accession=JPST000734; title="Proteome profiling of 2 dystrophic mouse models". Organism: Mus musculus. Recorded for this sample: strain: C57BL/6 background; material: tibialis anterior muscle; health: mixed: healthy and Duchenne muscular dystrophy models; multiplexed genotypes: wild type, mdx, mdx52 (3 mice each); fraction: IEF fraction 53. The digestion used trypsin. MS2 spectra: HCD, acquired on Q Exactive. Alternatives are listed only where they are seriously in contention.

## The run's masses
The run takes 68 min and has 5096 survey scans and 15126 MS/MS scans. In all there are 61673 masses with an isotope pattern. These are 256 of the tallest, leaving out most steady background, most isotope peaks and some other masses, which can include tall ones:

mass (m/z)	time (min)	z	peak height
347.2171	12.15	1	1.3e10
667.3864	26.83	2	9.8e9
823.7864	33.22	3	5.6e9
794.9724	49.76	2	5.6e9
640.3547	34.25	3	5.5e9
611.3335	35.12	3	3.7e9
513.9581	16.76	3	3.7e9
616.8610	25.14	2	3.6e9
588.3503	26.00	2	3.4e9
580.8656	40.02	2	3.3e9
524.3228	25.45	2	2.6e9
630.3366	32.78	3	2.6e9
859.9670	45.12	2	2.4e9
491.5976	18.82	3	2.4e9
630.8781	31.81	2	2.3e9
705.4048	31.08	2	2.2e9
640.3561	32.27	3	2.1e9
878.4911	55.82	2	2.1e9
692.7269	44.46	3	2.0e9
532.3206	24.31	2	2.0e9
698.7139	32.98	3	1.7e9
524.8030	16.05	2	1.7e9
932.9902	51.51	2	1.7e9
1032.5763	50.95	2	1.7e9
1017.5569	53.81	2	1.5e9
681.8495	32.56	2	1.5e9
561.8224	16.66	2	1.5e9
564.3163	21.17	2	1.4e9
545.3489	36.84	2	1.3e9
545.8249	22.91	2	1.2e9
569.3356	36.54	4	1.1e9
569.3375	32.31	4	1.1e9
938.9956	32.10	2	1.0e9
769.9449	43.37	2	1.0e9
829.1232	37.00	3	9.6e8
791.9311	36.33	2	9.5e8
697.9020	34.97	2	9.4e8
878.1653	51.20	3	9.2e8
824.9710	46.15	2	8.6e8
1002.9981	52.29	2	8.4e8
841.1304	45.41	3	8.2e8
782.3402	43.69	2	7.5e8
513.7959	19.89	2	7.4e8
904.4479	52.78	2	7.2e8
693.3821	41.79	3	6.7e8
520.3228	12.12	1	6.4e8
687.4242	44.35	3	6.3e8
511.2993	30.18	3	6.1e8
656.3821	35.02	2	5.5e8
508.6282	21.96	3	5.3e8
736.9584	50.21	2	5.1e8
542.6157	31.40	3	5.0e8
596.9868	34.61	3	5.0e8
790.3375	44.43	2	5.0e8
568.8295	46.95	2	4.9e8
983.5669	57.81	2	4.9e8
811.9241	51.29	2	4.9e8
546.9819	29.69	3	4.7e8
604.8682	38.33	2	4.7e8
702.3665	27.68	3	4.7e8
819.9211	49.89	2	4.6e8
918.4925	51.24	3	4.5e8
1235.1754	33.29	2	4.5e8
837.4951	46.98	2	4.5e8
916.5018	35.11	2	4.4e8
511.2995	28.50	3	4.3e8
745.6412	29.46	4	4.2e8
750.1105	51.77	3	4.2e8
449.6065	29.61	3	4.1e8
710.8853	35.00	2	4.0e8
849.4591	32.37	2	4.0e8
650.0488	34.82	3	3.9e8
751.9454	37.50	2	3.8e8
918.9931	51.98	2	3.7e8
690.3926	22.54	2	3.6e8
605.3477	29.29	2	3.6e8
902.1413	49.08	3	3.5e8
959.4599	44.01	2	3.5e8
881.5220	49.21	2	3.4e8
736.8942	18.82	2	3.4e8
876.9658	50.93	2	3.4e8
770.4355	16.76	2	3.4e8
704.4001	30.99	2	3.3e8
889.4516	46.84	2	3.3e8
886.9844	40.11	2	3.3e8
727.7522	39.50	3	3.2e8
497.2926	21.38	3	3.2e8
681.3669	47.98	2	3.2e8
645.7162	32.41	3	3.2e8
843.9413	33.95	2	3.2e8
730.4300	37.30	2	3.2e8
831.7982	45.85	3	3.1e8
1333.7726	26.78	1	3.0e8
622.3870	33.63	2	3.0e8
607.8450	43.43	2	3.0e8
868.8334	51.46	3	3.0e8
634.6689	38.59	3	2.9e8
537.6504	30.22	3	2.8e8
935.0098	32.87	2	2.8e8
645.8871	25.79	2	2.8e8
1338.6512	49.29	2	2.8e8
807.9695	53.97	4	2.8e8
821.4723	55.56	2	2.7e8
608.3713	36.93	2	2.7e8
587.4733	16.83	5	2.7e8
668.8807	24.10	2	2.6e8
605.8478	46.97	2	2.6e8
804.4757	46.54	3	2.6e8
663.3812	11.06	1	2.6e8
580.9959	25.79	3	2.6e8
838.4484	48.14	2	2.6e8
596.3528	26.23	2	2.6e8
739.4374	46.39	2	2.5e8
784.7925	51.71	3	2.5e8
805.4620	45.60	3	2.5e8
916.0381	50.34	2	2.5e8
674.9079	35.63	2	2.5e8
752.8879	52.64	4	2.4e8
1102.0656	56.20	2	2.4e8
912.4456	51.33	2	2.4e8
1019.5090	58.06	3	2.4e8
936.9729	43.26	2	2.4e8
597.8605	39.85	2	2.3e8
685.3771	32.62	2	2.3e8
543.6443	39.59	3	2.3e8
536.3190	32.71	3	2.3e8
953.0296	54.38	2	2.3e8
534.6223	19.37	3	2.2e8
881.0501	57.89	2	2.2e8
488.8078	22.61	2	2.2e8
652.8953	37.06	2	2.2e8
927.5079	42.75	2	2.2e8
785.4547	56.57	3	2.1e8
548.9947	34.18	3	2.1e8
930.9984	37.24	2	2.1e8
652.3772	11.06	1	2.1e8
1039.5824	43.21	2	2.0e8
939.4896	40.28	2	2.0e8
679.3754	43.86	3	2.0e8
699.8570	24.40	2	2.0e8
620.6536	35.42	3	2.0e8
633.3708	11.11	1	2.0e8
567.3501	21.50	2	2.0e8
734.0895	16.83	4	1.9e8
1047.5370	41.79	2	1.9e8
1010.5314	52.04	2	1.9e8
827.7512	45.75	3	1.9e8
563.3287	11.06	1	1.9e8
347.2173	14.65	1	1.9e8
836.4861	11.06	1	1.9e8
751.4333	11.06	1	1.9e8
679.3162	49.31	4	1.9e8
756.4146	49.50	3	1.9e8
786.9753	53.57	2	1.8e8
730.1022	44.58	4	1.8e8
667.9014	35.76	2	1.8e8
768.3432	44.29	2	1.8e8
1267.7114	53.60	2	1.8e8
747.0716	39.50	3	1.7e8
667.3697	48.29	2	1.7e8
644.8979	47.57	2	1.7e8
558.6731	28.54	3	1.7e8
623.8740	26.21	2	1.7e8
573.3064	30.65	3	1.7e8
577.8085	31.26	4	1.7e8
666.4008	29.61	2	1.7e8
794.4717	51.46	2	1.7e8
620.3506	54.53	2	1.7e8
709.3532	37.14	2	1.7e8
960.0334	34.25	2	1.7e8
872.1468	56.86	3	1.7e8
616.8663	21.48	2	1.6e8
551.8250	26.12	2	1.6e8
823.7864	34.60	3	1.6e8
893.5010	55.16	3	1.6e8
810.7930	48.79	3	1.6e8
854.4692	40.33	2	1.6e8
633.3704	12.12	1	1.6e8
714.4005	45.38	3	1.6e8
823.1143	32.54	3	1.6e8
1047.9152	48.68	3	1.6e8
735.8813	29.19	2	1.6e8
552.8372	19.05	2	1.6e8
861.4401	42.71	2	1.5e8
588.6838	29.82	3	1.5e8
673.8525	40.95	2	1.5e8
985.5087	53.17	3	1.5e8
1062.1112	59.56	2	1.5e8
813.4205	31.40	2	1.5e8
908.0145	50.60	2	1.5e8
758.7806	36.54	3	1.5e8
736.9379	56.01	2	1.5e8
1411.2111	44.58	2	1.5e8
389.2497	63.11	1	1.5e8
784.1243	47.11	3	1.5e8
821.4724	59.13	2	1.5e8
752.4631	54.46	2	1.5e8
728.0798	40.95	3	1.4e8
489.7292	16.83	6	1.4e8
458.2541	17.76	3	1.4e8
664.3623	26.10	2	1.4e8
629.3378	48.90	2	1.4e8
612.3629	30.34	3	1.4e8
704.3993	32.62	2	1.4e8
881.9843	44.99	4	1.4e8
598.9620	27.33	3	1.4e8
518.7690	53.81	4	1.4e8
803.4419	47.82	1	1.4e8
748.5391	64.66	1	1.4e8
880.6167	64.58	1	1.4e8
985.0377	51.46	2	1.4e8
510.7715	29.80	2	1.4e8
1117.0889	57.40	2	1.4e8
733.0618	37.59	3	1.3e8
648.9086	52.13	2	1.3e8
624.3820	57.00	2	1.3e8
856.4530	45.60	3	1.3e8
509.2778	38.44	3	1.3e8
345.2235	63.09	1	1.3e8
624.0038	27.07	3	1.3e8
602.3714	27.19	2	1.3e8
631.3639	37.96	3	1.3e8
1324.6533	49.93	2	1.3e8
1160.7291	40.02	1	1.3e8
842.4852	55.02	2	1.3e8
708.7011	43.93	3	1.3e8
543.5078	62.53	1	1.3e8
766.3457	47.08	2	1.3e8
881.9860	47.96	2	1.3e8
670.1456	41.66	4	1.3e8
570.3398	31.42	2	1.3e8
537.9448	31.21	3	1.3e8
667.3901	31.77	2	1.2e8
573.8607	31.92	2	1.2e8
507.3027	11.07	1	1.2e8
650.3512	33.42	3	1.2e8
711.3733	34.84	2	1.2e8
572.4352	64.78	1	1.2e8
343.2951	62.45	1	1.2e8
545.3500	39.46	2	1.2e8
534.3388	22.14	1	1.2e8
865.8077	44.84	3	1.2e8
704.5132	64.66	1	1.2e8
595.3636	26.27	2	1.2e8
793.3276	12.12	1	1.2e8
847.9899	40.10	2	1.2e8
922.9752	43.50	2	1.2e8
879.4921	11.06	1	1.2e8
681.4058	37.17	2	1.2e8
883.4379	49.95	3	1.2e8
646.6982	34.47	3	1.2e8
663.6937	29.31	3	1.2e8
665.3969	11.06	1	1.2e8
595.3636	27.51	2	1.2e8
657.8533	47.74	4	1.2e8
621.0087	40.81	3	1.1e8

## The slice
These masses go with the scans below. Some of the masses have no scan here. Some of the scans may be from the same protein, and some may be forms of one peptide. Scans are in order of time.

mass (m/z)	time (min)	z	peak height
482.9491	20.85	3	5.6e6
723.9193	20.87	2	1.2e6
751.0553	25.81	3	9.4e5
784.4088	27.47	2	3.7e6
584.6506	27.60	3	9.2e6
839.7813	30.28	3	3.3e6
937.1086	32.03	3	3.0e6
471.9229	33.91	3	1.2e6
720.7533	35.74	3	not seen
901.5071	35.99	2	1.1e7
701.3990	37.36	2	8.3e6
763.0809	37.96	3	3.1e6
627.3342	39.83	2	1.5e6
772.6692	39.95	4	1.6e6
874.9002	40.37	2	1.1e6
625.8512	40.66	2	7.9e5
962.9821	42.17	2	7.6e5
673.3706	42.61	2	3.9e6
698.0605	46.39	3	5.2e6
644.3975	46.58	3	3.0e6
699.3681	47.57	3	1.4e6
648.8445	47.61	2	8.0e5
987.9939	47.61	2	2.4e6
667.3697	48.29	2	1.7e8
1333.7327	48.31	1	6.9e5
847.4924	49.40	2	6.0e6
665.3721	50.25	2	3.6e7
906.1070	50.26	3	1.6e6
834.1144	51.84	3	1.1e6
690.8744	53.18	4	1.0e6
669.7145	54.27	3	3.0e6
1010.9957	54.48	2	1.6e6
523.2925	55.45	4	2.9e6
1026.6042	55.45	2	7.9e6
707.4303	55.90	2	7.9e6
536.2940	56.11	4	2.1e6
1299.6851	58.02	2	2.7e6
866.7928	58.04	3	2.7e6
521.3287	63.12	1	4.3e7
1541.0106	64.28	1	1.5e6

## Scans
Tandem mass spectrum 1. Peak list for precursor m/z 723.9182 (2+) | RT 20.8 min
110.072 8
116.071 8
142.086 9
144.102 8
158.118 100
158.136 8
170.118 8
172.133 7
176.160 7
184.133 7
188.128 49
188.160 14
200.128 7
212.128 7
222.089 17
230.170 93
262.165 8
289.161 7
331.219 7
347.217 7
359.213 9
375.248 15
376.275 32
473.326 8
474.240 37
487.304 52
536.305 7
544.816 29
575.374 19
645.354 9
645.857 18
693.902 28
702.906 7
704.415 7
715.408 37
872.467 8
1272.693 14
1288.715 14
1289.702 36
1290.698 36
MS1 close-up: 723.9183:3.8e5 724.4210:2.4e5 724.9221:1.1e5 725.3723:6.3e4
Peptide: [+229.1629]-EDRLEQAK[+229.1629]
Assignment confidence: highly likely
Runners-up: none
Assigned peaks: 230.170 tag ion; 331.219 a1; 359.213 b1; 376.275 y1; 474.240 b2; 487.304 y6(2+); 536.305 y7-NH3(2+); 544.816 y7(2+); 575.374 y3; 704.415 y4; 715.408 parent-NH3(2+); 872.467 b5

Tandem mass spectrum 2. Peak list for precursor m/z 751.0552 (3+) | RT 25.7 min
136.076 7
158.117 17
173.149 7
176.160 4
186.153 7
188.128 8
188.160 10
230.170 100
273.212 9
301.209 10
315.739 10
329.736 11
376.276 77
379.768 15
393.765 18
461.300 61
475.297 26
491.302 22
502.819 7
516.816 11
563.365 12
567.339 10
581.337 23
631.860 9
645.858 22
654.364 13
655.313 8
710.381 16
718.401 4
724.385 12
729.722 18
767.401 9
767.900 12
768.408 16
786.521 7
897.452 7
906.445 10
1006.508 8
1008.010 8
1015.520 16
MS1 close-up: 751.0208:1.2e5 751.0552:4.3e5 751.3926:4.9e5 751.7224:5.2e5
Peptide: [+229.1629]-AK[+229.1629]QYM[+15.9949]EEENYDK[+229.1629]
Assignment confidence: almost certain
Runners-up: none
Assigned peaks: 136.076 imm Y; 230.170 tag ion; 273.212 a1; 301.209 b1; 329.736 b2(2+); 376.276 y1; 393.765 b3(2+); 475.297 b4(2+); 491.302 y2; 654.364 y3; 729.722 parent-CH4SO(3+); 768.408 y4; 786.521 b3; 897.452 y5

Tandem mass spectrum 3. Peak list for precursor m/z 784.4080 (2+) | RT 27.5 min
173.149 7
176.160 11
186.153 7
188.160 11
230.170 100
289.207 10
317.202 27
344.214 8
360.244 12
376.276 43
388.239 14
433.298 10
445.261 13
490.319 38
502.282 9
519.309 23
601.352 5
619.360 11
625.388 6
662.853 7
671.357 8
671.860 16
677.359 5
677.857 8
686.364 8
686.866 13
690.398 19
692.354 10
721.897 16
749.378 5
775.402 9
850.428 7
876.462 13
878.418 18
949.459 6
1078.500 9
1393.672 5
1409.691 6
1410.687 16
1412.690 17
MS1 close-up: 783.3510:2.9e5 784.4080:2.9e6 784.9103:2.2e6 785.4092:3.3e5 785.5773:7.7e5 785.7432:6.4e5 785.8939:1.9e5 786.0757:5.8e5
Peptide: [+229.1629]-SAGGW[+3.9949]GEAEGGK[+229.1629]
Assignment confidence: highly likely
Runners-up: none
Assigned peaks: 230.170 tag ion; 289.207 a1; 317.202 b1; 360.244 a2; 376.276 y1; 388.239 b2; 433.298 y2; 445.261 b3; 490.319 y3; 502.282 b4; 601.352 y4-H2O; 619.360 y4; 690.398 y5; 692.354 b5; 749.378 b6; 775.402 parent-H2O(2+); 850.428 a7; 876.462 y7; 878.418 b7; 949.459 b8; 1078.500 b9

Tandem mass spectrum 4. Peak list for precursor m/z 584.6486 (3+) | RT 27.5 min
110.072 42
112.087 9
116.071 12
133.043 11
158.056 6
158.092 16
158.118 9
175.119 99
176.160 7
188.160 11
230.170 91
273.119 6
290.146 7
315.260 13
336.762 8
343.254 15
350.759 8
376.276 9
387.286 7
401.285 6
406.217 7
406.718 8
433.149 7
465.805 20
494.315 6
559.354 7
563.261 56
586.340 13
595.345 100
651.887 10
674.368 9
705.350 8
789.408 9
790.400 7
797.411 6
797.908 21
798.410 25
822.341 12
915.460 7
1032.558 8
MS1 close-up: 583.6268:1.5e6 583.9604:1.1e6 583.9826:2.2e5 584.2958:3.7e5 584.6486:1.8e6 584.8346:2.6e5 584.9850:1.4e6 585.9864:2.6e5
Peptide: [+229.1629]-LK[+229.1629]TEGSDLC[+57.0215]DR
Assignment confidence: almost certain
Runners-up: none
Assigned peaks: 112.087 imm R-NH3; 133.043 imm C(cam); 158.092 y1-NH3; 175.119 y1; 230.170 tag ion; 273.119 y2-NH3; 290.146 y2; 315.260 a1; 343.254 b1; 350.759 b2(2+); 401.285 b3(2+); 433.149 y3-NH3; 465.805 b4(2+); 494.315 b5(2+); 563.261 y4; 586.340 b7-H2O(2+); 595.345 b7(2+); 651.887 b8(2+); 705.350 y10(2+); 789.408 b10(2+); 822.341 y7

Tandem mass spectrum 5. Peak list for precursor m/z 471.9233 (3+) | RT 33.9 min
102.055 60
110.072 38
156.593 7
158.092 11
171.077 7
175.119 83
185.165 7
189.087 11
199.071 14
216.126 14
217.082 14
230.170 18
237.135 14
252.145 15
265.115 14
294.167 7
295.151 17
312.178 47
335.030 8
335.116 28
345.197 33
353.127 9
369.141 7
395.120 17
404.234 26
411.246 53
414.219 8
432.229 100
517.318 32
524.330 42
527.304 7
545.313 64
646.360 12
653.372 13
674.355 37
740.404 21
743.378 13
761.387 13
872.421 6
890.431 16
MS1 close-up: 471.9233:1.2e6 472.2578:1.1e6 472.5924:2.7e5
Peptide: [+229.1629]-DSLESELVHR
Assignment confidence: almost certain
Runners-up: none
Assigned peaks: 102.055 imm E; 110.072 imm H; 156.593 y2(2+); 158.092 y1-NH3; 175.119 y1; 189.087 int. ES-CO; 199.071 int. ES-H2O; 217.082 int. ES; 230.170 tag ion; 237.135 int. VH; 294.167 y2-H2O; 295.151 y2-NH3; 312.178 y2; 345.197 b1; 404.234 a2; 411.246 y3; 414.219 b2-H2O; 432.229 b2; 517.318 a3; 524.330 y4; 527.304 b3-H2O; 545.313 b3; 646.360 a4; 653.372 y5; 674.355 b4; 740.404 y6; 743.378 b5-H2O; 761.387 b5; 872.421 b6-H2O; 890.431 b6

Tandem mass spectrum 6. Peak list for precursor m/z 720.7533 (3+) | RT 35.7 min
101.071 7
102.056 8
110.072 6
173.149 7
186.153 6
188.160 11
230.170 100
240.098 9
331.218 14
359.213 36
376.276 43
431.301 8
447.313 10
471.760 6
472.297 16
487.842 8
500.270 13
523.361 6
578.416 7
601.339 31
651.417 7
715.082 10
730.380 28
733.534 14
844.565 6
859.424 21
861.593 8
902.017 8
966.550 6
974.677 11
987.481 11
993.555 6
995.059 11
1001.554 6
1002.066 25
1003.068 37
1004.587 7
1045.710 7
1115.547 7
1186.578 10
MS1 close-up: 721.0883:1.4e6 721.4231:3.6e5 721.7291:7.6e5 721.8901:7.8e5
Peptide: [+229.1629]-Q[+0.9840]LEEEQQALQK[+229.1629]K[+229.1629]
Assignment confidence: almost certain
Runners-up: none
Assigned peaks: 101.071 imm Q; 102.056 imm E; 230.170 tag ion; 331.218 a1; 359.213 b1; 376.276 y1; 431.301 y3(2+); 472.297 b2; 487.842 y4(2+); 523.361 y5(2+); 601.339 b3; 651.417 y7(2+); 715.082 parent-NH3(3+); 730.380 b4; 733.534 y2; 844.565 y3-NH3; 859.424 b5; 861.593 y3; 974.677 y4; 987.481 b6; 1045.710 y5; 1115.547 b7; 1186.578 b8

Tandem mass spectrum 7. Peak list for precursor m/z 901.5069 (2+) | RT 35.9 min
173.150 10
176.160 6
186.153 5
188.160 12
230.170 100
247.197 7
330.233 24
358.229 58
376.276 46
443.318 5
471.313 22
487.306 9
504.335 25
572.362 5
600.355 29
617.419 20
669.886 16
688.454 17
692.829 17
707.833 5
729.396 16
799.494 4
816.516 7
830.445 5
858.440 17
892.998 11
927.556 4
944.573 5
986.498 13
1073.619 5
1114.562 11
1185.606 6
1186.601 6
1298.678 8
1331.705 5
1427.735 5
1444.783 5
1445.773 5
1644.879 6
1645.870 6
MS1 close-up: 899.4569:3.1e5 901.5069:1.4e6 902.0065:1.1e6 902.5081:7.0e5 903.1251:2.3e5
Peptide: [+229.1629]-QLEEEQQALQK[+229.1629]
Assignment confidence: almost certain
Runners-up: none
Assigned peaks: 230.170 tag ion; 330.233 a1; 358.229 b1; 376.276 y1; 443.318 a2; 471.313 b2; 487.306 y2-NH3; 504.335 y2; 572.362 a3; 600.355 b3; 617.419 y3; 688.454 y4; 729.396 b4; 799.494 y5-NH3; 816.516 y5; 830.445 a5; 858.440 b5; 892.998 parent-NH3(2+); 944.573 y6; 986.498 b6; 1073.619 y7; 1114.562 b7; 1298.678 b9; 1331.705 y9; 1444.783 y10

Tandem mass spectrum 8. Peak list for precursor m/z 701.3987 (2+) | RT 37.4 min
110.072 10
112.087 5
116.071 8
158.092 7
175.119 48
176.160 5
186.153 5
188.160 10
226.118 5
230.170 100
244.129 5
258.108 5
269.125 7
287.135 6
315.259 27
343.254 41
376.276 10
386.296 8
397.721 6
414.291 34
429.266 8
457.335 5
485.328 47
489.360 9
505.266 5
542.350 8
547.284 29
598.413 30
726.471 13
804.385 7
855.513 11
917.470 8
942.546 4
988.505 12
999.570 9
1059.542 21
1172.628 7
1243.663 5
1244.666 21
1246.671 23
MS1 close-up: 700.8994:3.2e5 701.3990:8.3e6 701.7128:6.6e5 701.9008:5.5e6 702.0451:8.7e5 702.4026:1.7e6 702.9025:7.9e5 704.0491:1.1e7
Peptide: [+229.1629]-LAAIQESGVER
Assignment confidence: almost certain
Runners-up: none
Assigned peaks: 112.087 imm R-NH3; 158.092 y1-NH3; 175.119 y1; 226.118 int. SGV-H2O; 230.170 tag ion; 244.129 int. SGV; 258.108 int. QE; 287.135 y2-NH3; 315.259 a1; 343.254 b1; 386.296 a2; 414.291 b2; 457.335 a3; 485.328 b3; 547.284 y5; 598.413 b4; 726.471 b5; 804.385 y7; 855.513 b6; 917.470 y8; 942.546 b7; 988.505 y9; 999.570 b8; 1059.542 y10

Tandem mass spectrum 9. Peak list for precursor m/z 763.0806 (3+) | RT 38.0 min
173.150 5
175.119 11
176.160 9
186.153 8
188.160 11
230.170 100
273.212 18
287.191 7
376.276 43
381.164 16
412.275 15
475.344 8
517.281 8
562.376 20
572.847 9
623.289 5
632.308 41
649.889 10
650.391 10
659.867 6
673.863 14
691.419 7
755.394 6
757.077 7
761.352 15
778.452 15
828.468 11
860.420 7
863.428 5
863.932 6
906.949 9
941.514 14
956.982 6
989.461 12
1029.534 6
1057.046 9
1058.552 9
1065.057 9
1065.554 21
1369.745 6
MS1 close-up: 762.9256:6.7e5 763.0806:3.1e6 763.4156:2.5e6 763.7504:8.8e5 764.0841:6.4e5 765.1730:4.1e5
Peptide: [+229.1629]-GTEDEVEK[+229.1629]YSESVK[+229.1629]
Assignment confidence: almost certain
Runners-up: none
Assigned peaks: 230.170 tag ion; 287.191 b1; 376.276 y1; 475.344 y2; 517.281 b3; 562.376 y3; 632.308 b4; 649.889 y7(2+); 650.391 y7(2+) iso1; 673.863 b8(2+); 691.419 y4; 755.394 b9(2+); 757.077 parent-H2O(3+); 761.352 b5; 778.452 y5; 828.468 y10(2+); 860.420 b6; 863.428 b11(2+); 863.932 b11(2+) iso1; 906.949 b12(2+); 941.514 y6; 989.461 b7

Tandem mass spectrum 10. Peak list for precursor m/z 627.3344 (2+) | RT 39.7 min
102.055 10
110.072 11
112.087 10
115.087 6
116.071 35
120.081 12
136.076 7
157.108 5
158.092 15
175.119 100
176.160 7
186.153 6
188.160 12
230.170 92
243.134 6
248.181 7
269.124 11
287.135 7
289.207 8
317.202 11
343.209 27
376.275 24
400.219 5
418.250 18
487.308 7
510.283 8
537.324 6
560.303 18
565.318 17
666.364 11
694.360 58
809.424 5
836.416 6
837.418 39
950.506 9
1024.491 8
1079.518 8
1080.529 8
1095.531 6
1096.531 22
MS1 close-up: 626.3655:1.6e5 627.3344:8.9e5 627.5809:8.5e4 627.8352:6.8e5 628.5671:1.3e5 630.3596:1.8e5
Peptide: [+229.1629]-STFEE[+14.0157]LER
Assignment confidence: highly likely
Runners-up: none
Assigned peaks: 102.055 imm E; 112.087 imm R-NH3; 120.081 imm F; 157.108 y1-H2O; 158.092 y1-NH3; 175.119 y1; 230.170 tag ion; 243.134 int. LE; 287.135 y2-NH3; 289.207 a1; 317.202 b1; 400.219 y3-NH3; 418.250 b2; 537.324 a3; 560.303 y4; 565.318 b3; 666.364 a4; 694.360 b4; 809.424 a5; 836.416 y6; 837.418 b5; 950.506 b6

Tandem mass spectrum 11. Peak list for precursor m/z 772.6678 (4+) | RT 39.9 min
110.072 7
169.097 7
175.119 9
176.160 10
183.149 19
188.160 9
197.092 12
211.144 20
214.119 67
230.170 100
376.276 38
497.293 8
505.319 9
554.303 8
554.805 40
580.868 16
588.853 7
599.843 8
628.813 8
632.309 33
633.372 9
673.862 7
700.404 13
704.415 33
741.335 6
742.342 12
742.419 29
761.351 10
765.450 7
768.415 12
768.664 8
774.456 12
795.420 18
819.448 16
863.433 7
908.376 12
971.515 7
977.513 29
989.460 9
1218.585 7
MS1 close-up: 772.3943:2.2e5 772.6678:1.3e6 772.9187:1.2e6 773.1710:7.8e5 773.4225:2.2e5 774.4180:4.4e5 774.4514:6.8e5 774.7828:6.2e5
Against scan 9, this peptide measures about 800.42 Da heavier. The peaks in common include scan 9's b4, b5, b7, b8(2+), b11(2+) and y1.
Peptide: [+229.1629]-GTEDEVEK[+229.1629]YSESVK[+229.1629]DAQEK[+229.1629]
Assignment confidence: almost certain
Runners-up: none
Assigned peaks: 230.170 tag ion; 376.276 y1; 505.319 y2; 588.853 y6(2+); 632.309 b4; 633.372 y3; 673.862 b8(2+); 700.404 y12(3+); 704.415 y4; 761.351 b5; 768.415 parent-NH3(4+); 768.664 parent-NH3(4+) iso1; 795.420 b15(3+); 819.448 y5; 863.433 b11(2+); 989.460 b7

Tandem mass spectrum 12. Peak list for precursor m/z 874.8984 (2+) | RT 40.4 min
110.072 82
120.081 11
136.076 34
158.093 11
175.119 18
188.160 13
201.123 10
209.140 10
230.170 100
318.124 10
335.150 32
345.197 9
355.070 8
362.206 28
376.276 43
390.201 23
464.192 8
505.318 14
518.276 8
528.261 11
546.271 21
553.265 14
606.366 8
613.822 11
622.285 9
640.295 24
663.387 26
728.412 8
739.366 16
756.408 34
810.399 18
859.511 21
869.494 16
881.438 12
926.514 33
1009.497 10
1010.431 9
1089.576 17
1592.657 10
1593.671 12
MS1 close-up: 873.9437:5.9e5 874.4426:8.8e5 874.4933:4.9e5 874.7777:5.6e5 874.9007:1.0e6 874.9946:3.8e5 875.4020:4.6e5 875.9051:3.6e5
Peptide: [+229.1629]-C[+57.0215]YSVAAQFEEC[+57.0215]R
Assignment confidence: almost certain
Runners-up: none
Assigned peaks: 120.081 imm F; 136.076 imm Y; 158.093 y1-NH3; 175.119 y1; 230.170 tag ion; 318.124 y2-NH3; 335.150 y2; 362.206 a1; 390.201 b1; 464.192 y3; 553.265 b2; 622.285 b3-H2O; 640.295 b3; 739.366 b4; 810.399 b5; 881.438 b6; 1009.497 b7; 1010.431 y8

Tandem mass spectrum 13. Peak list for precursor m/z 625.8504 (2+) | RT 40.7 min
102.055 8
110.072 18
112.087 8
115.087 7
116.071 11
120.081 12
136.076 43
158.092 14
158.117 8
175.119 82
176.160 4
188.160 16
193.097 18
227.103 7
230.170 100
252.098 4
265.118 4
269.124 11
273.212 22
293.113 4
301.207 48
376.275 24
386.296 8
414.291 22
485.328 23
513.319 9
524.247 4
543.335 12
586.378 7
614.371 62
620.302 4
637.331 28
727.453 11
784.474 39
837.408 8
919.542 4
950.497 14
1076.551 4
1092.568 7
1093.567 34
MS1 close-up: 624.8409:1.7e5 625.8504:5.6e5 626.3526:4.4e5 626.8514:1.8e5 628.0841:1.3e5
Peptide: [+229.1629]-ALAELGYER
Assignment confidence: almost certain
Runners-up: none
Assigned peaks: 102.055 imm E; 112.087 imm R-NH3; 136.076 imm Y; 158.092 y1-NH3; 175.119 y1; 230.170 tag ion; 265.118 int. YE-CO; 273.212 a1; 293.113 int. YE; 301.207 b1; 386.296 a2; 414.291 b2; 485.328 b3; 524.247 y4; 586.378 a4; 614.371 b4; 620.302 y5-NH3; 637.331 y5; 727.453 b5; 784.474 b6; 837.408 y7; 950.497 y8

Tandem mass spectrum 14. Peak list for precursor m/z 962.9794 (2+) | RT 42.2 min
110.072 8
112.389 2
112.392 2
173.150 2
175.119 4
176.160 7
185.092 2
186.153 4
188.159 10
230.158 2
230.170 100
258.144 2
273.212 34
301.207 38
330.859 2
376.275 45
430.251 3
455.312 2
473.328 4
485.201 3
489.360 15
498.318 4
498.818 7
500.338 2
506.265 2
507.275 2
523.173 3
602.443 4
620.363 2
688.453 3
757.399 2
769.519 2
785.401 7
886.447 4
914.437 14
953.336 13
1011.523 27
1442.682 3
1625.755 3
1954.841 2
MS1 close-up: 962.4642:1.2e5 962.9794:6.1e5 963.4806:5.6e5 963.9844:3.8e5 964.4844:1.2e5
Peptide: unknown

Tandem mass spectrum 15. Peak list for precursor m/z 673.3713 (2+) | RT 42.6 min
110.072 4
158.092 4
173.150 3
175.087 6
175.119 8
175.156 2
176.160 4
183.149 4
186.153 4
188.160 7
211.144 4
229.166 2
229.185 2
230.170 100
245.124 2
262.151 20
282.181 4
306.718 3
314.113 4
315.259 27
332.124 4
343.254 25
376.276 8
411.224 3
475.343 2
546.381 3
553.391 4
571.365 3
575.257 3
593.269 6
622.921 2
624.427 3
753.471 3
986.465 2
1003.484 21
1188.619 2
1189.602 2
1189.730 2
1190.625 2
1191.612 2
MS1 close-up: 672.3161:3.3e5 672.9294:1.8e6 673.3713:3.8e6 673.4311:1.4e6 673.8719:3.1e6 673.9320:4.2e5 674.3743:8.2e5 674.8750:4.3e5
Peptide: [+229.1629]-IPLAEW[+15.9949]ESR
Assignment confidence: more likely than not
Runners-up: none
Assigned peaks: 158.092 y1-NH3; 175.119 y1; 183.149 int. PL-CO; 211.144 int. PL; 230.170 tag ion; 245.124 y2-NH3; 262.151 y2; 282.181 int. PLA; 314.113 int. EW[+15.9949]-H2O; 315.259 a1; 332.124 int. EW[+15.9949]; 343.254 b1; 411.224 int. PLAE; 553.391 b3; 575.257 y4-H2O; 593.269 y4; 624.427 b4; 753.471 b5; 986.465 y8-NH3; 1003.484 y8

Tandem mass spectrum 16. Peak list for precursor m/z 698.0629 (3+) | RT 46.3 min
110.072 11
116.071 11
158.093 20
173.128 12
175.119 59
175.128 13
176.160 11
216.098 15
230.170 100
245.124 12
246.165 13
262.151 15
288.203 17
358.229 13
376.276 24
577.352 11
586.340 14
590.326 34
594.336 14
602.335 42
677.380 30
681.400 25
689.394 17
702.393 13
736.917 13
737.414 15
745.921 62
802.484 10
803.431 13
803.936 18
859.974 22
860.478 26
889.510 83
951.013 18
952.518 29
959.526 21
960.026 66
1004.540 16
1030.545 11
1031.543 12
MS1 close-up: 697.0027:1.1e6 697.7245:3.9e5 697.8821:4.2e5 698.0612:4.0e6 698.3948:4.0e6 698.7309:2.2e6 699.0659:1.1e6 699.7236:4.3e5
Peptide: no confident match

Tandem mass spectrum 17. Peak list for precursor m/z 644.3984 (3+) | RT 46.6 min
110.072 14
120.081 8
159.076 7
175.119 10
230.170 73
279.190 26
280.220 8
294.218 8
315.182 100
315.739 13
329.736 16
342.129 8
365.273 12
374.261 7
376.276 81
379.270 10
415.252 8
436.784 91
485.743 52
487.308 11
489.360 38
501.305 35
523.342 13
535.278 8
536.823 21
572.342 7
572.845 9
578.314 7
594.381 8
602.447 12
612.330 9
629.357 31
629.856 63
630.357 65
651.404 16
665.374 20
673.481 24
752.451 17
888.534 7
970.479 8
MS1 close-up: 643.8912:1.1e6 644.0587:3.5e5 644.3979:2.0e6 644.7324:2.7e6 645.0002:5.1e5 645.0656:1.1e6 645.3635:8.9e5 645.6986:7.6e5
Peptide: [+229.1629]-K[+229.1629]AVDEAADALLK[+229.1629]
Assignment confidence: almost certain
Runners-up: none
Assigned peaks: 230.170 tag ion; 294.218 b1(2+); 329.736 b2(2+); 376.276 y1; 379.270 b3(2+); 436.784 b4(2+); 489.360 y2; 501.305 b5(2+); 536.823 b6(2+); 572.342 b7(2+); 572.845 b7(2+) iso1; 602.447 y3; 629.856 b8(2+); 630.357 b8(2+) iso1; 665.374 b9(2+); 673.481 y4

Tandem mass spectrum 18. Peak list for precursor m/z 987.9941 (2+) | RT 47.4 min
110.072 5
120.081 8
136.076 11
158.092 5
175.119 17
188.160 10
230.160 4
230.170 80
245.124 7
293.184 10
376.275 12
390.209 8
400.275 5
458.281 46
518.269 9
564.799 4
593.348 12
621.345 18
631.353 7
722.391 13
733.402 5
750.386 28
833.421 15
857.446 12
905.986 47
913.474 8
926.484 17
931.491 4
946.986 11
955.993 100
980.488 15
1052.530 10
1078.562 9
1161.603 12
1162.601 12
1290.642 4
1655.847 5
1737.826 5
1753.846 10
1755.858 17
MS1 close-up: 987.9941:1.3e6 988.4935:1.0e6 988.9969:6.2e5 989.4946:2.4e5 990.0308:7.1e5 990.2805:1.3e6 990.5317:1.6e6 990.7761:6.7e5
Peptide: [+229.1629]-K[+100.0160]YEM[+15.9949]FAQTLQQSR
Assignment confidence: highly likely
Runners-up: none
Assigned peaks: 120.081 imm F; 136.076 imm Y; 158.092 y1-NH3; 175.119 y1; 230.170 tag ion; 245.124 y2-NH3; 390.209 y3; 458.281 b1; 518.269 y4; 593.348 a2; 621.345 b2; 631.353 y5; 722.391 a3; 750.386 b3; 833.421 b4-CH4SO; 931.491 y8; 955.993 parent-CH4SO(2+); 980.488 b5-CH4SO; 1078.562 y9; 1161.603 y10-CH4SO; 1162.601 y10-CH4SO iso1; 1290.642 y11-CH4SO

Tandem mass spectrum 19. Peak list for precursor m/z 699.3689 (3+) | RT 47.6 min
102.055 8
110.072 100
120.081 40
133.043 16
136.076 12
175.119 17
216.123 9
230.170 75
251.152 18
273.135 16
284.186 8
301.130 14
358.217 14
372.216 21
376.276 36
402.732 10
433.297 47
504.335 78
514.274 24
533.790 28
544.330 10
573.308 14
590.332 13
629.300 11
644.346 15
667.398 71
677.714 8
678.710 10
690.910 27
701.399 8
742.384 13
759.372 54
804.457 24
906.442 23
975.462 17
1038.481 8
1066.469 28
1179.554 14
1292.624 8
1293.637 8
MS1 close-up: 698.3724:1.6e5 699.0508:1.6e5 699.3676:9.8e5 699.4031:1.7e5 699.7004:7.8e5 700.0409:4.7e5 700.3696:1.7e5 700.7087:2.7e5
Peptide: [+229.1629]-DK[+100.0160]ADFC[+57.0215]IIHYAGK[+229.1629]
Assignment confidence: highly likely
Runners-up: none
Assigned peaks: 110.072 imm H; 120.081 imm F; 133.043 imm C(cam); 136.076 imm Y; 230.170 tag ion; 251.152 int. IH; 273.135 int. HY-CO; 301.130 int. HY; 376.276 y1; 402.732 y5(2+); 433.297 y2; 504.335 y3; 573.308 b2; 644.346 b3; 667.398 y4; 759.372 b4; 804.457 y5; 906.442 b5; 1038.481 a6; 1066.469 b6; 1179.554 b7

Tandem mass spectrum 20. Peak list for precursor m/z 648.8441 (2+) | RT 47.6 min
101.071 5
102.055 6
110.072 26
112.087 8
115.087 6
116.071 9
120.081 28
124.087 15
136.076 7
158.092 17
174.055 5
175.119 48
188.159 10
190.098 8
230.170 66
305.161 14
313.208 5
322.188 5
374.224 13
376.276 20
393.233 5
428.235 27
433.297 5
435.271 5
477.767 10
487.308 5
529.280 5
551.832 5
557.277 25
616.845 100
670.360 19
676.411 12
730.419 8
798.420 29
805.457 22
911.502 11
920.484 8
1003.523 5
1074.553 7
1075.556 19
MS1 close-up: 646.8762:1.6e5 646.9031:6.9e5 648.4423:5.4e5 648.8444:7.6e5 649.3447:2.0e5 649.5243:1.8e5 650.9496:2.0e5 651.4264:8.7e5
Peptide: [+229.1629]-M[+15.9949]DELQLFR
Assignment confidence: almost certain
Runners-up: none
Assigned peaks: 101.071 imm Q; 102.055 imm E; 112.087 imm R-NH3; 120.081 imm F; 158.092 y1-NH3; 175.119 y1; 230.170 tag ion; 305.161 y2-NH3; 322.188 y2; 428.235 b2-CH4SO; 435.271 y3; 557.277 b3-CH4SO; 616.845 parent-CH4SO(2+); 670.360 b4-CH4SO; 676.411 y5; 798.420 b5-CH4SO; 805.457 y6; 911.502 b6-CH4SO; 920.484 y7

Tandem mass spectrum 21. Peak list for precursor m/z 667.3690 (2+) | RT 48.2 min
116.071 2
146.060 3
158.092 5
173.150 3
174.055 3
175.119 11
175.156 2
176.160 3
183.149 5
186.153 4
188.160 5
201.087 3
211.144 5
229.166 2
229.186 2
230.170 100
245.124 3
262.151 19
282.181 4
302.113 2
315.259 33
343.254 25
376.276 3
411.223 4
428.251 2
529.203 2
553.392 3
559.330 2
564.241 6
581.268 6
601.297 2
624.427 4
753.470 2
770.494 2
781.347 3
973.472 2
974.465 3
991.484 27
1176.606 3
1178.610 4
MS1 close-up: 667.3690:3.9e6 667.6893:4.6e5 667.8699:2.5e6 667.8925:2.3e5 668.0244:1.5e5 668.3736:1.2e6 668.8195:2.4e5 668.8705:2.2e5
Peptide: [+229.1629]-IPLAEW[+3.9949]ESR
Assignment confidence: highly likely
Runners-up: none
Assigned peaks: 158.092 y1-NH3; 175.119 y1; 183.149 int. PL-CO; 201.087 int. AE; 211.144 int. PL; 230.170 tag ion; 245.124 y2-NH3; 262.151 y2; 282.181 int. PLA; 315.259 a1; 343.254 b1; 411.223 int. PLAE; 553.392 b3; 564.241 y4-NH3; 581.268 y4; 601.297 int. PLAEW[+3.9949]; 624.427 b4; 753.470 b5; 781.347 y6; 973.472 y8-H2O; 974.465 y8-NH3; 991.484 y8

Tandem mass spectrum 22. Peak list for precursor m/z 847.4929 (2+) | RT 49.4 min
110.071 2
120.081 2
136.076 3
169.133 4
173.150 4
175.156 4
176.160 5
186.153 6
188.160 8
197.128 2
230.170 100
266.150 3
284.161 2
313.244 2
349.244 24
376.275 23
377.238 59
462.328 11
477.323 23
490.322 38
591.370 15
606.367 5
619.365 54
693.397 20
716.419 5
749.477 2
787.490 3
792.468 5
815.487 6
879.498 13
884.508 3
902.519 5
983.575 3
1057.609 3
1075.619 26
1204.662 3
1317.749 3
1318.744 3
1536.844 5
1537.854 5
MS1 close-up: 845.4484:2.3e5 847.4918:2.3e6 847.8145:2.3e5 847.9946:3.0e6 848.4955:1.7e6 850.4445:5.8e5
Peptide: [+229.1629]-FLEPVSVSETK[+229.1629]
Assignment confidence: almost certain
Runners-up: none
Assigned peaks: 120.081 imm F; 169.133 int. PV-CO; 197.128 int. PV; 230.170 tag ion; 266.150 int. PVS-H2O; 284.161 int. PVS; 349.244 a1; 376.275 y1; 377.238 b1; 462.328 a2; 477.323 y2; 490.322 b2; 591.370 a3; 606.367 y3; 619.365 b3; 693.397 y4; 716.419 b4; 787.490 a5; 792.468 y5; 815.487 b5; 879.498 y6; 884.508 b6-H2O; 902.519 b6; 983.575 b7-H2O; 1057.609 y8-H2O; 1075.619 y8; 1204.662 y9; 1317.749 y10; 1318.744 y10 iso1

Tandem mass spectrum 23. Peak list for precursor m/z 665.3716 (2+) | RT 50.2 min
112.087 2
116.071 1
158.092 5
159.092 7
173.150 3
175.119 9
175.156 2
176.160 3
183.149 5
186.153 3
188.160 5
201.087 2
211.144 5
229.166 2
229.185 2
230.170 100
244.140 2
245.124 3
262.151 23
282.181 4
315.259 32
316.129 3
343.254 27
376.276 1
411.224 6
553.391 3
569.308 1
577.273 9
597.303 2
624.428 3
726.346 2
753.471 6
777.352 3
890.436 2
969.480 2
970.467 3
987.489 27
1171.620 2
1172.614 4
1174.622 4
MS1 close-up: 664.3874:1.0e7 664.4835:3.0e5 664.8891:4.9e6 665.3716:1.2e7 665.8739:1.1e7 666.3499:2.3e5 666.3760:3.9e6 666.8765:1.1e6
Against scan 21, this peptide measures about 3.99 Da lighter. Recurring here: scan 21's b1, b3, b4, b5, y1 and y2. Shifted by that mass: that scan's y4 to 577.273, y6 to 777.352, y8 to 987.489.
Peptide: [+229.1629]-IPLAEWESR
Assignment confidence: almost certain
Runners-up: none
Assigned peaks: 112.087 imm R-NH3; 158.092 y1-NH3; 159.092 imm W; 175.119 y1; 183.149 int. PL-CO; 201.087 int. AE; 211.144 int. PL; 230.170 tag ion; 244.140 y2-H2O; 245.124 y2-NH3; 262.151 y2; 282.181 int. PLA; 315.259 a1; 316.129 int. EW; 343.254 b1; 411.224 int. PLAE; 553.391 b3; 577.273 y4; 597.303 int. PLAEW; 624.428 b4; 726.346 int. PLAEWE; 753.471 b5; 777.352 y6; 890.436 y7; 969.480 y8-H2O; 970.467 y8-NH3; 987.489 y8

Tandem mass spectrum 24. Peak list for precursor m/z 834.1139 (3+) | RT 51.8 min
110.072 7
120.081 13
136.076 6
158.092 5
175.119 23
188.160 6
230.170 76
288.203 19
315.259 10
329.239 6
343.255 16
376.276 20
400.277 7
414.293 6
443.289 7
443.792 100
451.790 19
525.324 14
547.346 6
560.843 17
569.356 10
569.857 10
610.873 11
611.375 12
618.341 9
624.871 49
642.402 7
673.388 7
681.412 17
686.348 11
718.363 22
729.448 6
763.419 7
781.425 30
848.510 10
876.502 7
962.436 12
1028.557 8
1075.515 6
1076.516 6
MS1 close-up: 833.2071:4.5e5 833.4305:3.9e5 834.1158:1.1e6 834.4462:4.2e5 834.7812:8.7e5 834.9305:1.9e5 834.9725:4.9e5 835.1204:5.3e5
Peptide: [+229.1629]-IK[+229.1629]ADYAQLLEDM[+15.9949]QNAFR
Assignment confidence: highly likely
Runners-up: none
Assigned peaks: 120.081 imm F; 136.076 imm Y; 158.092 y1-NH3; 175.119 y1; 230.170 tag ion; 315.259 a1; 343.255 b1; 443.792 b4(2+); 525.324 b5(2+); 560.843 b6(2+); 624.871 b7(2+); 681.412 b8(2+); 718.363 y6-CH4SO; 729.448 b9-NH3(2+); 962.436 y8-CH4SO; 1075.515 y9-CH4SO; 1076.516 y9-CH4SO iso1

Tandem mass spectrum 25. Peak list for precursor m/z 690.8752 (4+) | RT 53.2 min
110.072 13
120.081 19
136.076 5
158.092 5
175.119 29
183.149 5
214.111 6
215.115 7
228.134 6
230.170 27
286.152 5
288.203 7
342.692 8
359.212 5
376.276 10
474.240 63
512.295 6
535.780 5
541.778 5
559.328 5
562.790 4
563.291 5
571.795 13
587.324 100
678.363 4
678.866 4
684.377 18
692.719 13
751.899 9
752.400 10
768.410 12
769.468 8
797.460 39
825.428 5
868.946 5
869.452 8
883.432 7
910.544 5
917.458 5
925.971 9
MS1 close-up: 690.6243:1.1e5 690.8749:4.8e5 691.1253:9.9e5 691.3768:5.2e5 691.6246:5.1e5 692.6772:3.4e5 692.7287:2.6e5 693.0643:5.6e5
Peptide: [+229.1629]-EDLPIINSFFK[+229.1629]DDQQSLHR
Assignment confidence: almost certain
Runners-up: none
Assigned peaks: 110.072 imm H; 120.081 imm F; 158.092 y1-NH3; 175.119 y1; 228.134 int. IN; 230.170 tag ion; 359.212 b1; 474.240 b2; 512.295 y4; 559.328 a3; 587.324 b3; 678.363 y9(2+); 678.866 y9(2+) iso1; 684.377 b4; 751.899 y10(2+); 752.400 y10(2+) iso1; 768.410 y6; 769.468 a5; 797.460 b5; 825.428 y11(2+); 868.946 y12(2+); 869.452 y12(2+) iso1; 883.432 y7; 910.544 b6; 917.458 y13-NH3(2+); 925.971 y13(2+)

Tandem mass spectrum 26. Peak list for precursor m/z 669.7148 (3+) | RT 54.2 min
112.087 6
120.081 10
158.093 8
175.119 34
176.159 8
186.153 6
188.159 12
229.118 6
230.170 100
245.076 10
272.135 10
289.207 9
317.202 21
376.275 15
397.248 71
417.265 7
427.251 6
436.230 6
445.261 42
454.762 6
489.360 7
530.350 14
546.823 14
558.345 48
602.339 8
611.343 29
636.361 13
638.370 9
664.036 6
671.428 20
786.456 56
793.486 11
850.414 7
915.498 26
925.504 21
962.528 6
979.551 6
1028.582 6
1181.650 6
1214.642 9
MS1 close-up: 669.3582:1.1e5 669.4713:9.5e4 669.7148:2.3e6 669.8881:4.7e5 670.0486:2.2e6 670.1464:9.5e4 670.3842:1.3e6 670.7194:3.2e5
Peptide: [+229.1629]-SQLIDELADK[+229.1629]FNR
Assignment confidence: almost certain
Runners-up: none
Assigned peaks: 112.087 imm R-NH3; 120.081 imm F; 158.093 y1-NH3; 175.119 y1; 229.118 int. ID; 230.170 tag ion; 245.076 int. DE; 272.135 y2-NH3; 289.207 a1; 317.202 b1; 397.248 y4(2+); 417.265 a2; 427.251 b2-H2O; 436.230 y3; 445.261 b2; 454.762 y5(2+); 530.350 a3; 546.823 y7(2+); 558.345 b3; 602.339 y8-H2O(2+); 611.343 y8(2+); 664.036 parent-NH3(3+); 671.428 b4; 786.456 b5; 793.486 y4; 915.498 b6; 962.528 y6-NH3; 979.551 y6; 1028.582 b7; 1214.642 b9

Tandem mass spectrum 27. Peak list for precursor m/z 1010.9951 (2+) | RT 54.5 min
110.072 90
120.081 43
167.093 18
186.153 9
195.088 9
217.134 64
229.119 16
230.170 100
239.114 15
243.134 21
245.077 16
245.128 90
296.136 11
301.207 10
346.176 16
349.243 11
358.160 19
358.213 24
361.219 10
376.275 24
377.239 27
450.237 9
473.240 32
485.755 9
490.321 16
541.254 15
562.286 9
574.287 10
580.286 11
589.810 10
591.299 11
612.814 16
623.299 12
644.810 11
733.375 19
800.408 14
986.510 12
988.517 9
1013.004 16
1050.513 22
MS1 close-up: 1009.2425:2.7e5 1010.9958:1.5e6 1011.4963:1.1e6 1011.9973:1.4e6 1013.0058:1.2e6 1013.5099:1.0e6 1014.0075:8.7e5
Peptide: [+229.1629]-SM[+31.9898]AASGNLGHTPFLDEL
Assignment confidence: less likely
Runners-up: none
Assigned peaks: 110.072 imm H; 120.081 imm F; 230.170 tag ion; 243.134 y2-H2O; 296.136 int. GHT; 346.176 int. TPF; 358.160 y3-H2O; 358.213 int. PFL; 473.240 int. PFLD; 562.286 y10-H2O(2+); 644.810 b11(2+); 733.375 y6; 1050.513 b9

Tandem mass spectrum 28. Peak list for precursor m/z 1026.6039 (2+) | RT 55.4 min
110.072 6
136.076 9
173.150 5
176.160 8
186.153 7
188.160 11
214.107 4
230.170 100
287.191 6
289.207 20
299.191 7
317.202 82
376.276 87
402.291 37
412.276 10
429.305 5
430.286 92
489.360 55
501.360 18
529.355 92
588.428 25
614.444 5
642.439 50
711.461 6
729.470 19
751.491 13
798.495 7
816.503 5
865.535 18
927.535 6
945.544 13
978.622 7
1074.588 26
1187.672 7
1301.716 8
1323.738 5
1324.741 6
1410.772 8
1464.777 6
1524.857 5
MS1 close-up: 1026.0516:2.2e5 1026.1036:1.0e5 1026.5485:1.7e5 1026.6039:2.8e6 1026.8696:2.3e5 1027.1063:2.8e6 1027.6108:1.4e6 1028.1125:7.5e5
Peptide: [+229.1629]-SIVLSSEEINYVIK[+229.1629]
Assignment confidence: almost certain
Runners-up: none
Assigned peaks: 136.076 imm Y; 230.170 tag ion; 289.207 a1; 317.202 b1; 376.276 y1; 402.291 a2; 412.276 b2-H2O; 430.286 b2; 489.360 y2; 501.360 a3; 529.355 b3; 588.428 y3; 614.444 a4; 642.439 b4; 711.461 b5-H2O; 729.470 b5; 751.491 y4; 798.495 b6-H2O; 816.503 b6; 865.535 y5; 927.535 b7-H2O; 945.544 b7; 978.622 y6; 1074.588 b8; 1187.672 b9; 1301.716 b10; 1323.738 y9; 1324.741 y9 iso1; 1410.772 y10; 1464.777 b11

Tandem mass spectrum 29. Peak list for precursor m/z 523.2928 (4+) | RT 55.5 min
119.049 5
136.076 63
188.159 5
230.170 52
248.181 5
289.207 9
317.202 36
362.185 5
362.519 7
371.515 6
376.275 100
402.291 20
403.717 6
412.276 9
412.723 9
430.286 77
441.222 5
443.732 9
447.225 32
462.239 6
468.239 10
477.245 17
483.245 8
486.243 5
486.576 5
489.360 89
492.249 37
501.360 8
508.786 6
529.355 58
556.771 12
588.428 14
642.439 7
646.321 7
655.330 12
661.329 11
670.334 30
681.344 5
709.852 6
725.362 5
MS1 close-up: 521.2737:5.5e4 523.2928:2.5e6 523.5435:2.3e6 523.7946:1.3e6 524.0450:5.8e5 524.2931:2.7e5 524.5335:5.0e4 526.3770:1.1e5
Against scan 28, the neutral mass is about 37.95 Da heavier. Shared peaks include that scan's b1, b2, b3, b4, y1, y2 and y3.
Peptide: [+229.1629]-SIVLSSEEINYVIK[+229.1629] with a calcium ion in place of two protons (+37.947 Da) (unlocalised)
Assignment confidence: highly likely
Runners-up: none
Assigned peaks: 136.076 imm Y; 230.170 tag ion; 289.207 a1; 317.202 b1; 376.275 y1; 402.291 a2; 412.276 b2-H2O; 430.286 b2; 489.360 y2; 501.360 a3; 529.355 b3; 588.428 y3; 642.439 b4; 681.344 y9(2+)

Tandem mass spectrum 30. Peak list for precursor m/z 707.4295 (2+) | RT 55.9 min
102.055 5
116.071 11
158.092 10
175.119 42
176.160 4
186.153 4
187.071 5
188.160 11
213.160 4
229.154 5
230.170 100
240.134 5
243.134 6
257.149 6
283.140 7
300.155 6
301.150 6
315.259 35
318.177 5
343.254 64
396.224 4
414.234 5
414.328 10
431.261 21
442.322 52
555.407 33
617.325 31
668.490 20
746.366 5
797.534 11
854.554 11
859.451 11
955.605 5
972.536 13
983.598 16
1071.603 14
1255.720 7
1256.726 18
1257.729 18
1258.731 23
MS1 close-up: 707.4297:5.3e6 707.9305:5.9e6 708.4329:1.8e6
Peptide: [+229.1629]-LVILEGELE[+14.0157]R
Assignment confidence: highly likely
Runners-up: none
Assigned peaks: 102.055 imm E; 158.092 y1-NH3; 175.119 y1; 187.071 int. EG; 213.160 int. VI; 229.154 int. LE[+14.0157]-CO; 230.170 tag ion; 243.134 int. LE; 257.149 int. LE[+14.0157]; 300.155 int. LEG; 301.150 y2-NH3; 315.259 a1; 318.177 y2; 343.254 b1; 414.234 y3-NH3; 414.328 a2; 431.261 y3; 442.322 b2; 555.407 b3; 617.325 y5; 668.490 b4; 746.366 y6; 797.534 b5; 854.554 b6; 859.451 y7; 955.605 a7; 972.536 y8; 983.598 b7; 1071.603 y9

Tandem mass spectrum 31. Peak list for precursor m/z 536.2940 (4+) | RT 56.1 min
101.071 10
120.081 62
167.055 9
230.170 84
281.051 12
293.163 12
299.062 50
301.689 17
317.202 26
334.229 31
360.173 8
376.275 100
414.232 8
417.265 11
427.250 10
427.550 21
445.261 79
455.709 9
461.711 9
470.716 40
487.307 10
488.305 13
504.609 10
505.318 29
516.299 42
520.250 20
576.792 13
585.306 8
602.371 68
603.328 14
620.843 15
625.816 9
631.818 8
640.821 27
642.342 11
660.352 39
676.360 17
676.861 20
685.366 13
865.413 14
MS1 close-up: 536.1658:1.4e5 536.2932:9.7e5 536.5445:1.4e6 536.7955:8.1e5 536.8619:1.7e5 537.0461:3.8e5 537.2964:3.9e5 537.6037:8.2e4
Peptide: [+229.1629]-SQASGIEVIQLFPEK[+229.1629] with a calcium ion in place of two protons (+37.947 Da); the site is not settled
Assignment confidence: highly likely
Runners-up: none
Assigned peaks: 101.071 imm Q; 120.081 imm F; 230.170 tag ion; 301.689 y3(2+); 317.202 b1; 376.275 y1; 417.265 a2; 427.250 b2-H2O; 445.261 b2; 487.307 y2-H2O; 488.305 a3; 505.318 y2; 516.299 b3; 602.371 y3; 603.328 b4; 642.342 b5-H2O; 660.352 b5; 676.360 y9-H2O(2+); 676.861 y9-H2O(2+) iso1; 685.366 y9(2+)

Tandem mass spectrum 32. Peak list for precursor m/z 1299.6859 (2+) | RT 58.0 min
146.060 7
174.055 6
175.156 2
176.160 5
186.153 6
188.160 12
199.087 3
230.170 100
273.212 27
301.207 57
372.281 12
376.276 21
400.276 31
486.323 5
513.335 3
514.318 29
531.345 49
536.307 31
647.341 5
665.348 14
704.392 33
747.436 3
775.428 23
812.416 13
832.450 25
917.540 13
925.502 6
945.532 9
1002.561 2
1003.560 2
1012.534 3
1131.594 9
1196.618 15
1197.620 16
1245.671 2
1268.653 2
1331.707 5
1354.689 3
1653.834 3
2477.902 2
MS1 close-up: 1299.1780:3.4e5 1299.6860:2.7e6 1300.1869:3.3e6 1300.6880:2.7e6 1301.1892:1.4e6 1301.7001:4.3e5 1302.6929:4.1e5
Peptide: [+229.1629]-AVNW[+3.9949]AGIGELSAPSSLFEC[+57.0215]K[+229.1629]
Assignment confidence: highly likely
Runners-up: none
Assigned peaks: 230.170 tag ion; 273.212 a1; 301.207 b1; 372.281 a2; 376.276 y1; 400.276 b2; 486.323 a3; 514.318 b3; 536.307 y2; 647.341 y3-H2O; 665.348 y3; 704.392 b4; 747.436 a5; 775.428 b5; 812.416 y4; 832.450 b6; 917.540 a7; 925.502 y5; 945.532 b7; 1002.561 b8; 1012.534 y6; 1131.594 b9; 1196.618 y8; 1197.620 y8 iso1; 1331.707 b11; 1354.689 y10; 1653.834 y13

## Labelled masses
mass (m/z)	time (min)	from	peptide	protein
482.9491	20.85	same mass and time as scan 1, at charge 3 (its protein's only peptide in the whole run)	[+229.1629]-EDRLEQAK[+229.1629]	Sting1 (rests on one peptide)
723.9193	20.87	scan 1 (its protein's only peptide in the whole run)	[+229.1629]-EDRLEQAK[+229.1629]	Sting1 (rests on one peptide)
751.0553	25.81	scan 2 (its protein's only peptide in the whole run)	[+229.1629]-AK[+229.1629]QYM[+15.9949]EEENYDK[+229.1629]	Tomm70 (rests on one peptide)
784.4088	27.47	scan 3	[+229.1629]-SAGGW[+3.9949]GEAEGGK[+229.1629]	Ryr1
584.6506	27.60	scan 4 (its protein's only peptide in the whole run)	[+229.1629]-LK[+229.1629]TEGSDLC[+57.0215]DR	Rpn1 (rests on one peptide)
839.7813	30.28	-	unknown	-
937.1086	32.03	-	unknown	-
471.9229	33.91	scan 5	[+229.1629]-DSLESELVHR	Mia3
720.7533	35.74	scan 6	[+229.1629]-Q[+0.9840]LEEEQQALQK[+229.1629]K[+229.1629]	Tpm2
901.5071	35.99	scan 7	[+229.1629]-QLEEEQQALQK[+229.1629]	Tpm2
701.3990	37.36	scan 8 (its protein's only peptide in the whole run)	[+229.1629]-LAAIQESGVER	Psmb6 (rests on one peptide)
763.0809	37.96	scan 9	[+229.1629]-GTEDEVEK[+229.1629]YSESVK[+229.1629]	Tpm2
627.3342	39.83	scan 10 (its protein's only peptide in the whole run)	[+229.1629]-STFEE[+14.0157]LER	Nexn (rests on one peptide)
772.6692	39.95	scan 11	[+229.1629]-GTEDEVEK[+229.1629]YSESVK[+229.1629]DAQEK[+229.1629]	Tpm2
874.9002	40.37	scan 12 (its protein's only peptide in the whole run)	[+229.1629]-C[+57.0215]YSVAAQFEEC[+57.0215]R	Dnajc13 (rests on one peptide)
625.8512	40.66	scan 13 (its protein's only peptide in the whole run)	[+229.1629]-ALAELGYER	Msantd2 (rests on one peptide)
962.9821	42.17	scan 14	unknown	-
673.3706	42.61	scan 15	[+229.1629]-IPLAEW[+15.9949]ESR (uncertain)	Uqcrc1, if the peptide is right
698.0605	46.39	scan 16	unknown	-
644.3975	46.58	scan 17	[+229.1629]-K[+229.1629]AVDEAADALLK[+229.1629]	Immt
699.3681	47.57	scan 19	[+229.1629]-DK[+100.0160]ADFC[+57.0215]IIHYAGK[+229.1629]	Myh9 (or a close relative)
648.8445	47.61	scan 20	[+229.1629]-M[+15.9949]DELQLFR	Vcp
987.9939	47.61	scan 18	[+229.1629]-K[+100.0160]YEM[+15.9949]FAQTLQQSR	Vcp
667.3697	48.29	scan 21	[+229.1629]-IPLAEW[+3.9949]ESR	Uqcrc1
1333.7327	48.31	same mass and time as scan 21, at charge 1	[+229.1629]-IPLAEW[+3.9949]ESR	Uqcrc1
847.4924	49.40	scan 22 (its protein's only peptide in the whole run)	[+229.1629]-FLEPVSVSETK[+229.1629]	Amz2 (rests on one peptide)
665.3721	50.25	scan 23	[+229.1629]-IPLAEWESR	Uqcrc1
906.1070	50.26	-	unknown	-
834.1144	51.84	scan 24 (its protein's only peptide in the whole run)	[+229.1629]-IK[+229.1629]ADYAQLLEDM[+15.9949]QNAFR	Atp6v1a (rests on one peptide)
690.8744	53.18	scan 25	[+229.1629]-EDLPIINSFFK[+229.1629]DDQQSLHR	Mia3
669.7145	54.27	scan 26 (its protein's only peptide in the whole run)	[+229.1629]-SQLIDELADK[+229.1629]FNR	Stag2 (rests on one peptide)
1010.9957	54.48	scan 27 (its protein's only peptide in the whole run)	[+229.1629]-SM[+31.9898]AASGNLGHTPFLDEL (only a guess)	Uqcrc2, if the peptide is right (rests on one peptide)
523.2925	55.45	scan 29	[+229.1629]-SIVLSSEEINYVIK[+229.1629], carrying a calcium ion in place of two protons (+37.947 Da) at an undetermined site	Gnpat
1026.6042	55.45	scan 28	[+229.1629]-SIVLSSEEINYVIK[+229.1629]	Gnpat
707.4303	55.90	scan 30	[+229.1629]-LVILEGELE[+14.0157]R	Tpm2
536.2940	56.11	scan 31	[+229.1629]-SQASGIEVIQLFPEK[+229.1629] and a calcium ion in place of two protons (+37.947 Da), position not fixed by the fragments	Aifm1
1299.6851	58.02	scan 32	[+229.1629]-AVNW[+3.9949]AGIGELSAPSSLFEC[+57.0215]K[+229.1629]	Myom3
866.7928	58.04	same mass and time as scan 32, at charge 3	[+229.1629]-AVNW[+3.9949]AGIGELSAPSSLFEC[+57.0215]K[+229.1629]	Myom3
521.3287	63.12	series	probably an ethoxylated polymer, one of a series 44.026 Da apart in neutral mass	-
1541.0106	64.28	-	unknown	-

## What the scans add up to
- Scans 5 and 25: 2 peptides of Transport and Golgi organization protein 1 homolog (Mia3, Q8BI84). These scans cover residues 536-545 and 901-919 of its 1930 residues.
- Scans 6, 7, 9, 11 and 30: 5 peptides of Tropomyosin beta chain (Tpm2, P58774). These scans cover residues 38-49, 52-70 and 169-178 of its 284 residues.
- Scans 18 and 20: 2 peptides of Transitional endoplasmic reticulum ATPase (Vcp, Q01853). These scans cover residues 46-53 and 754-766 of its 806 residues.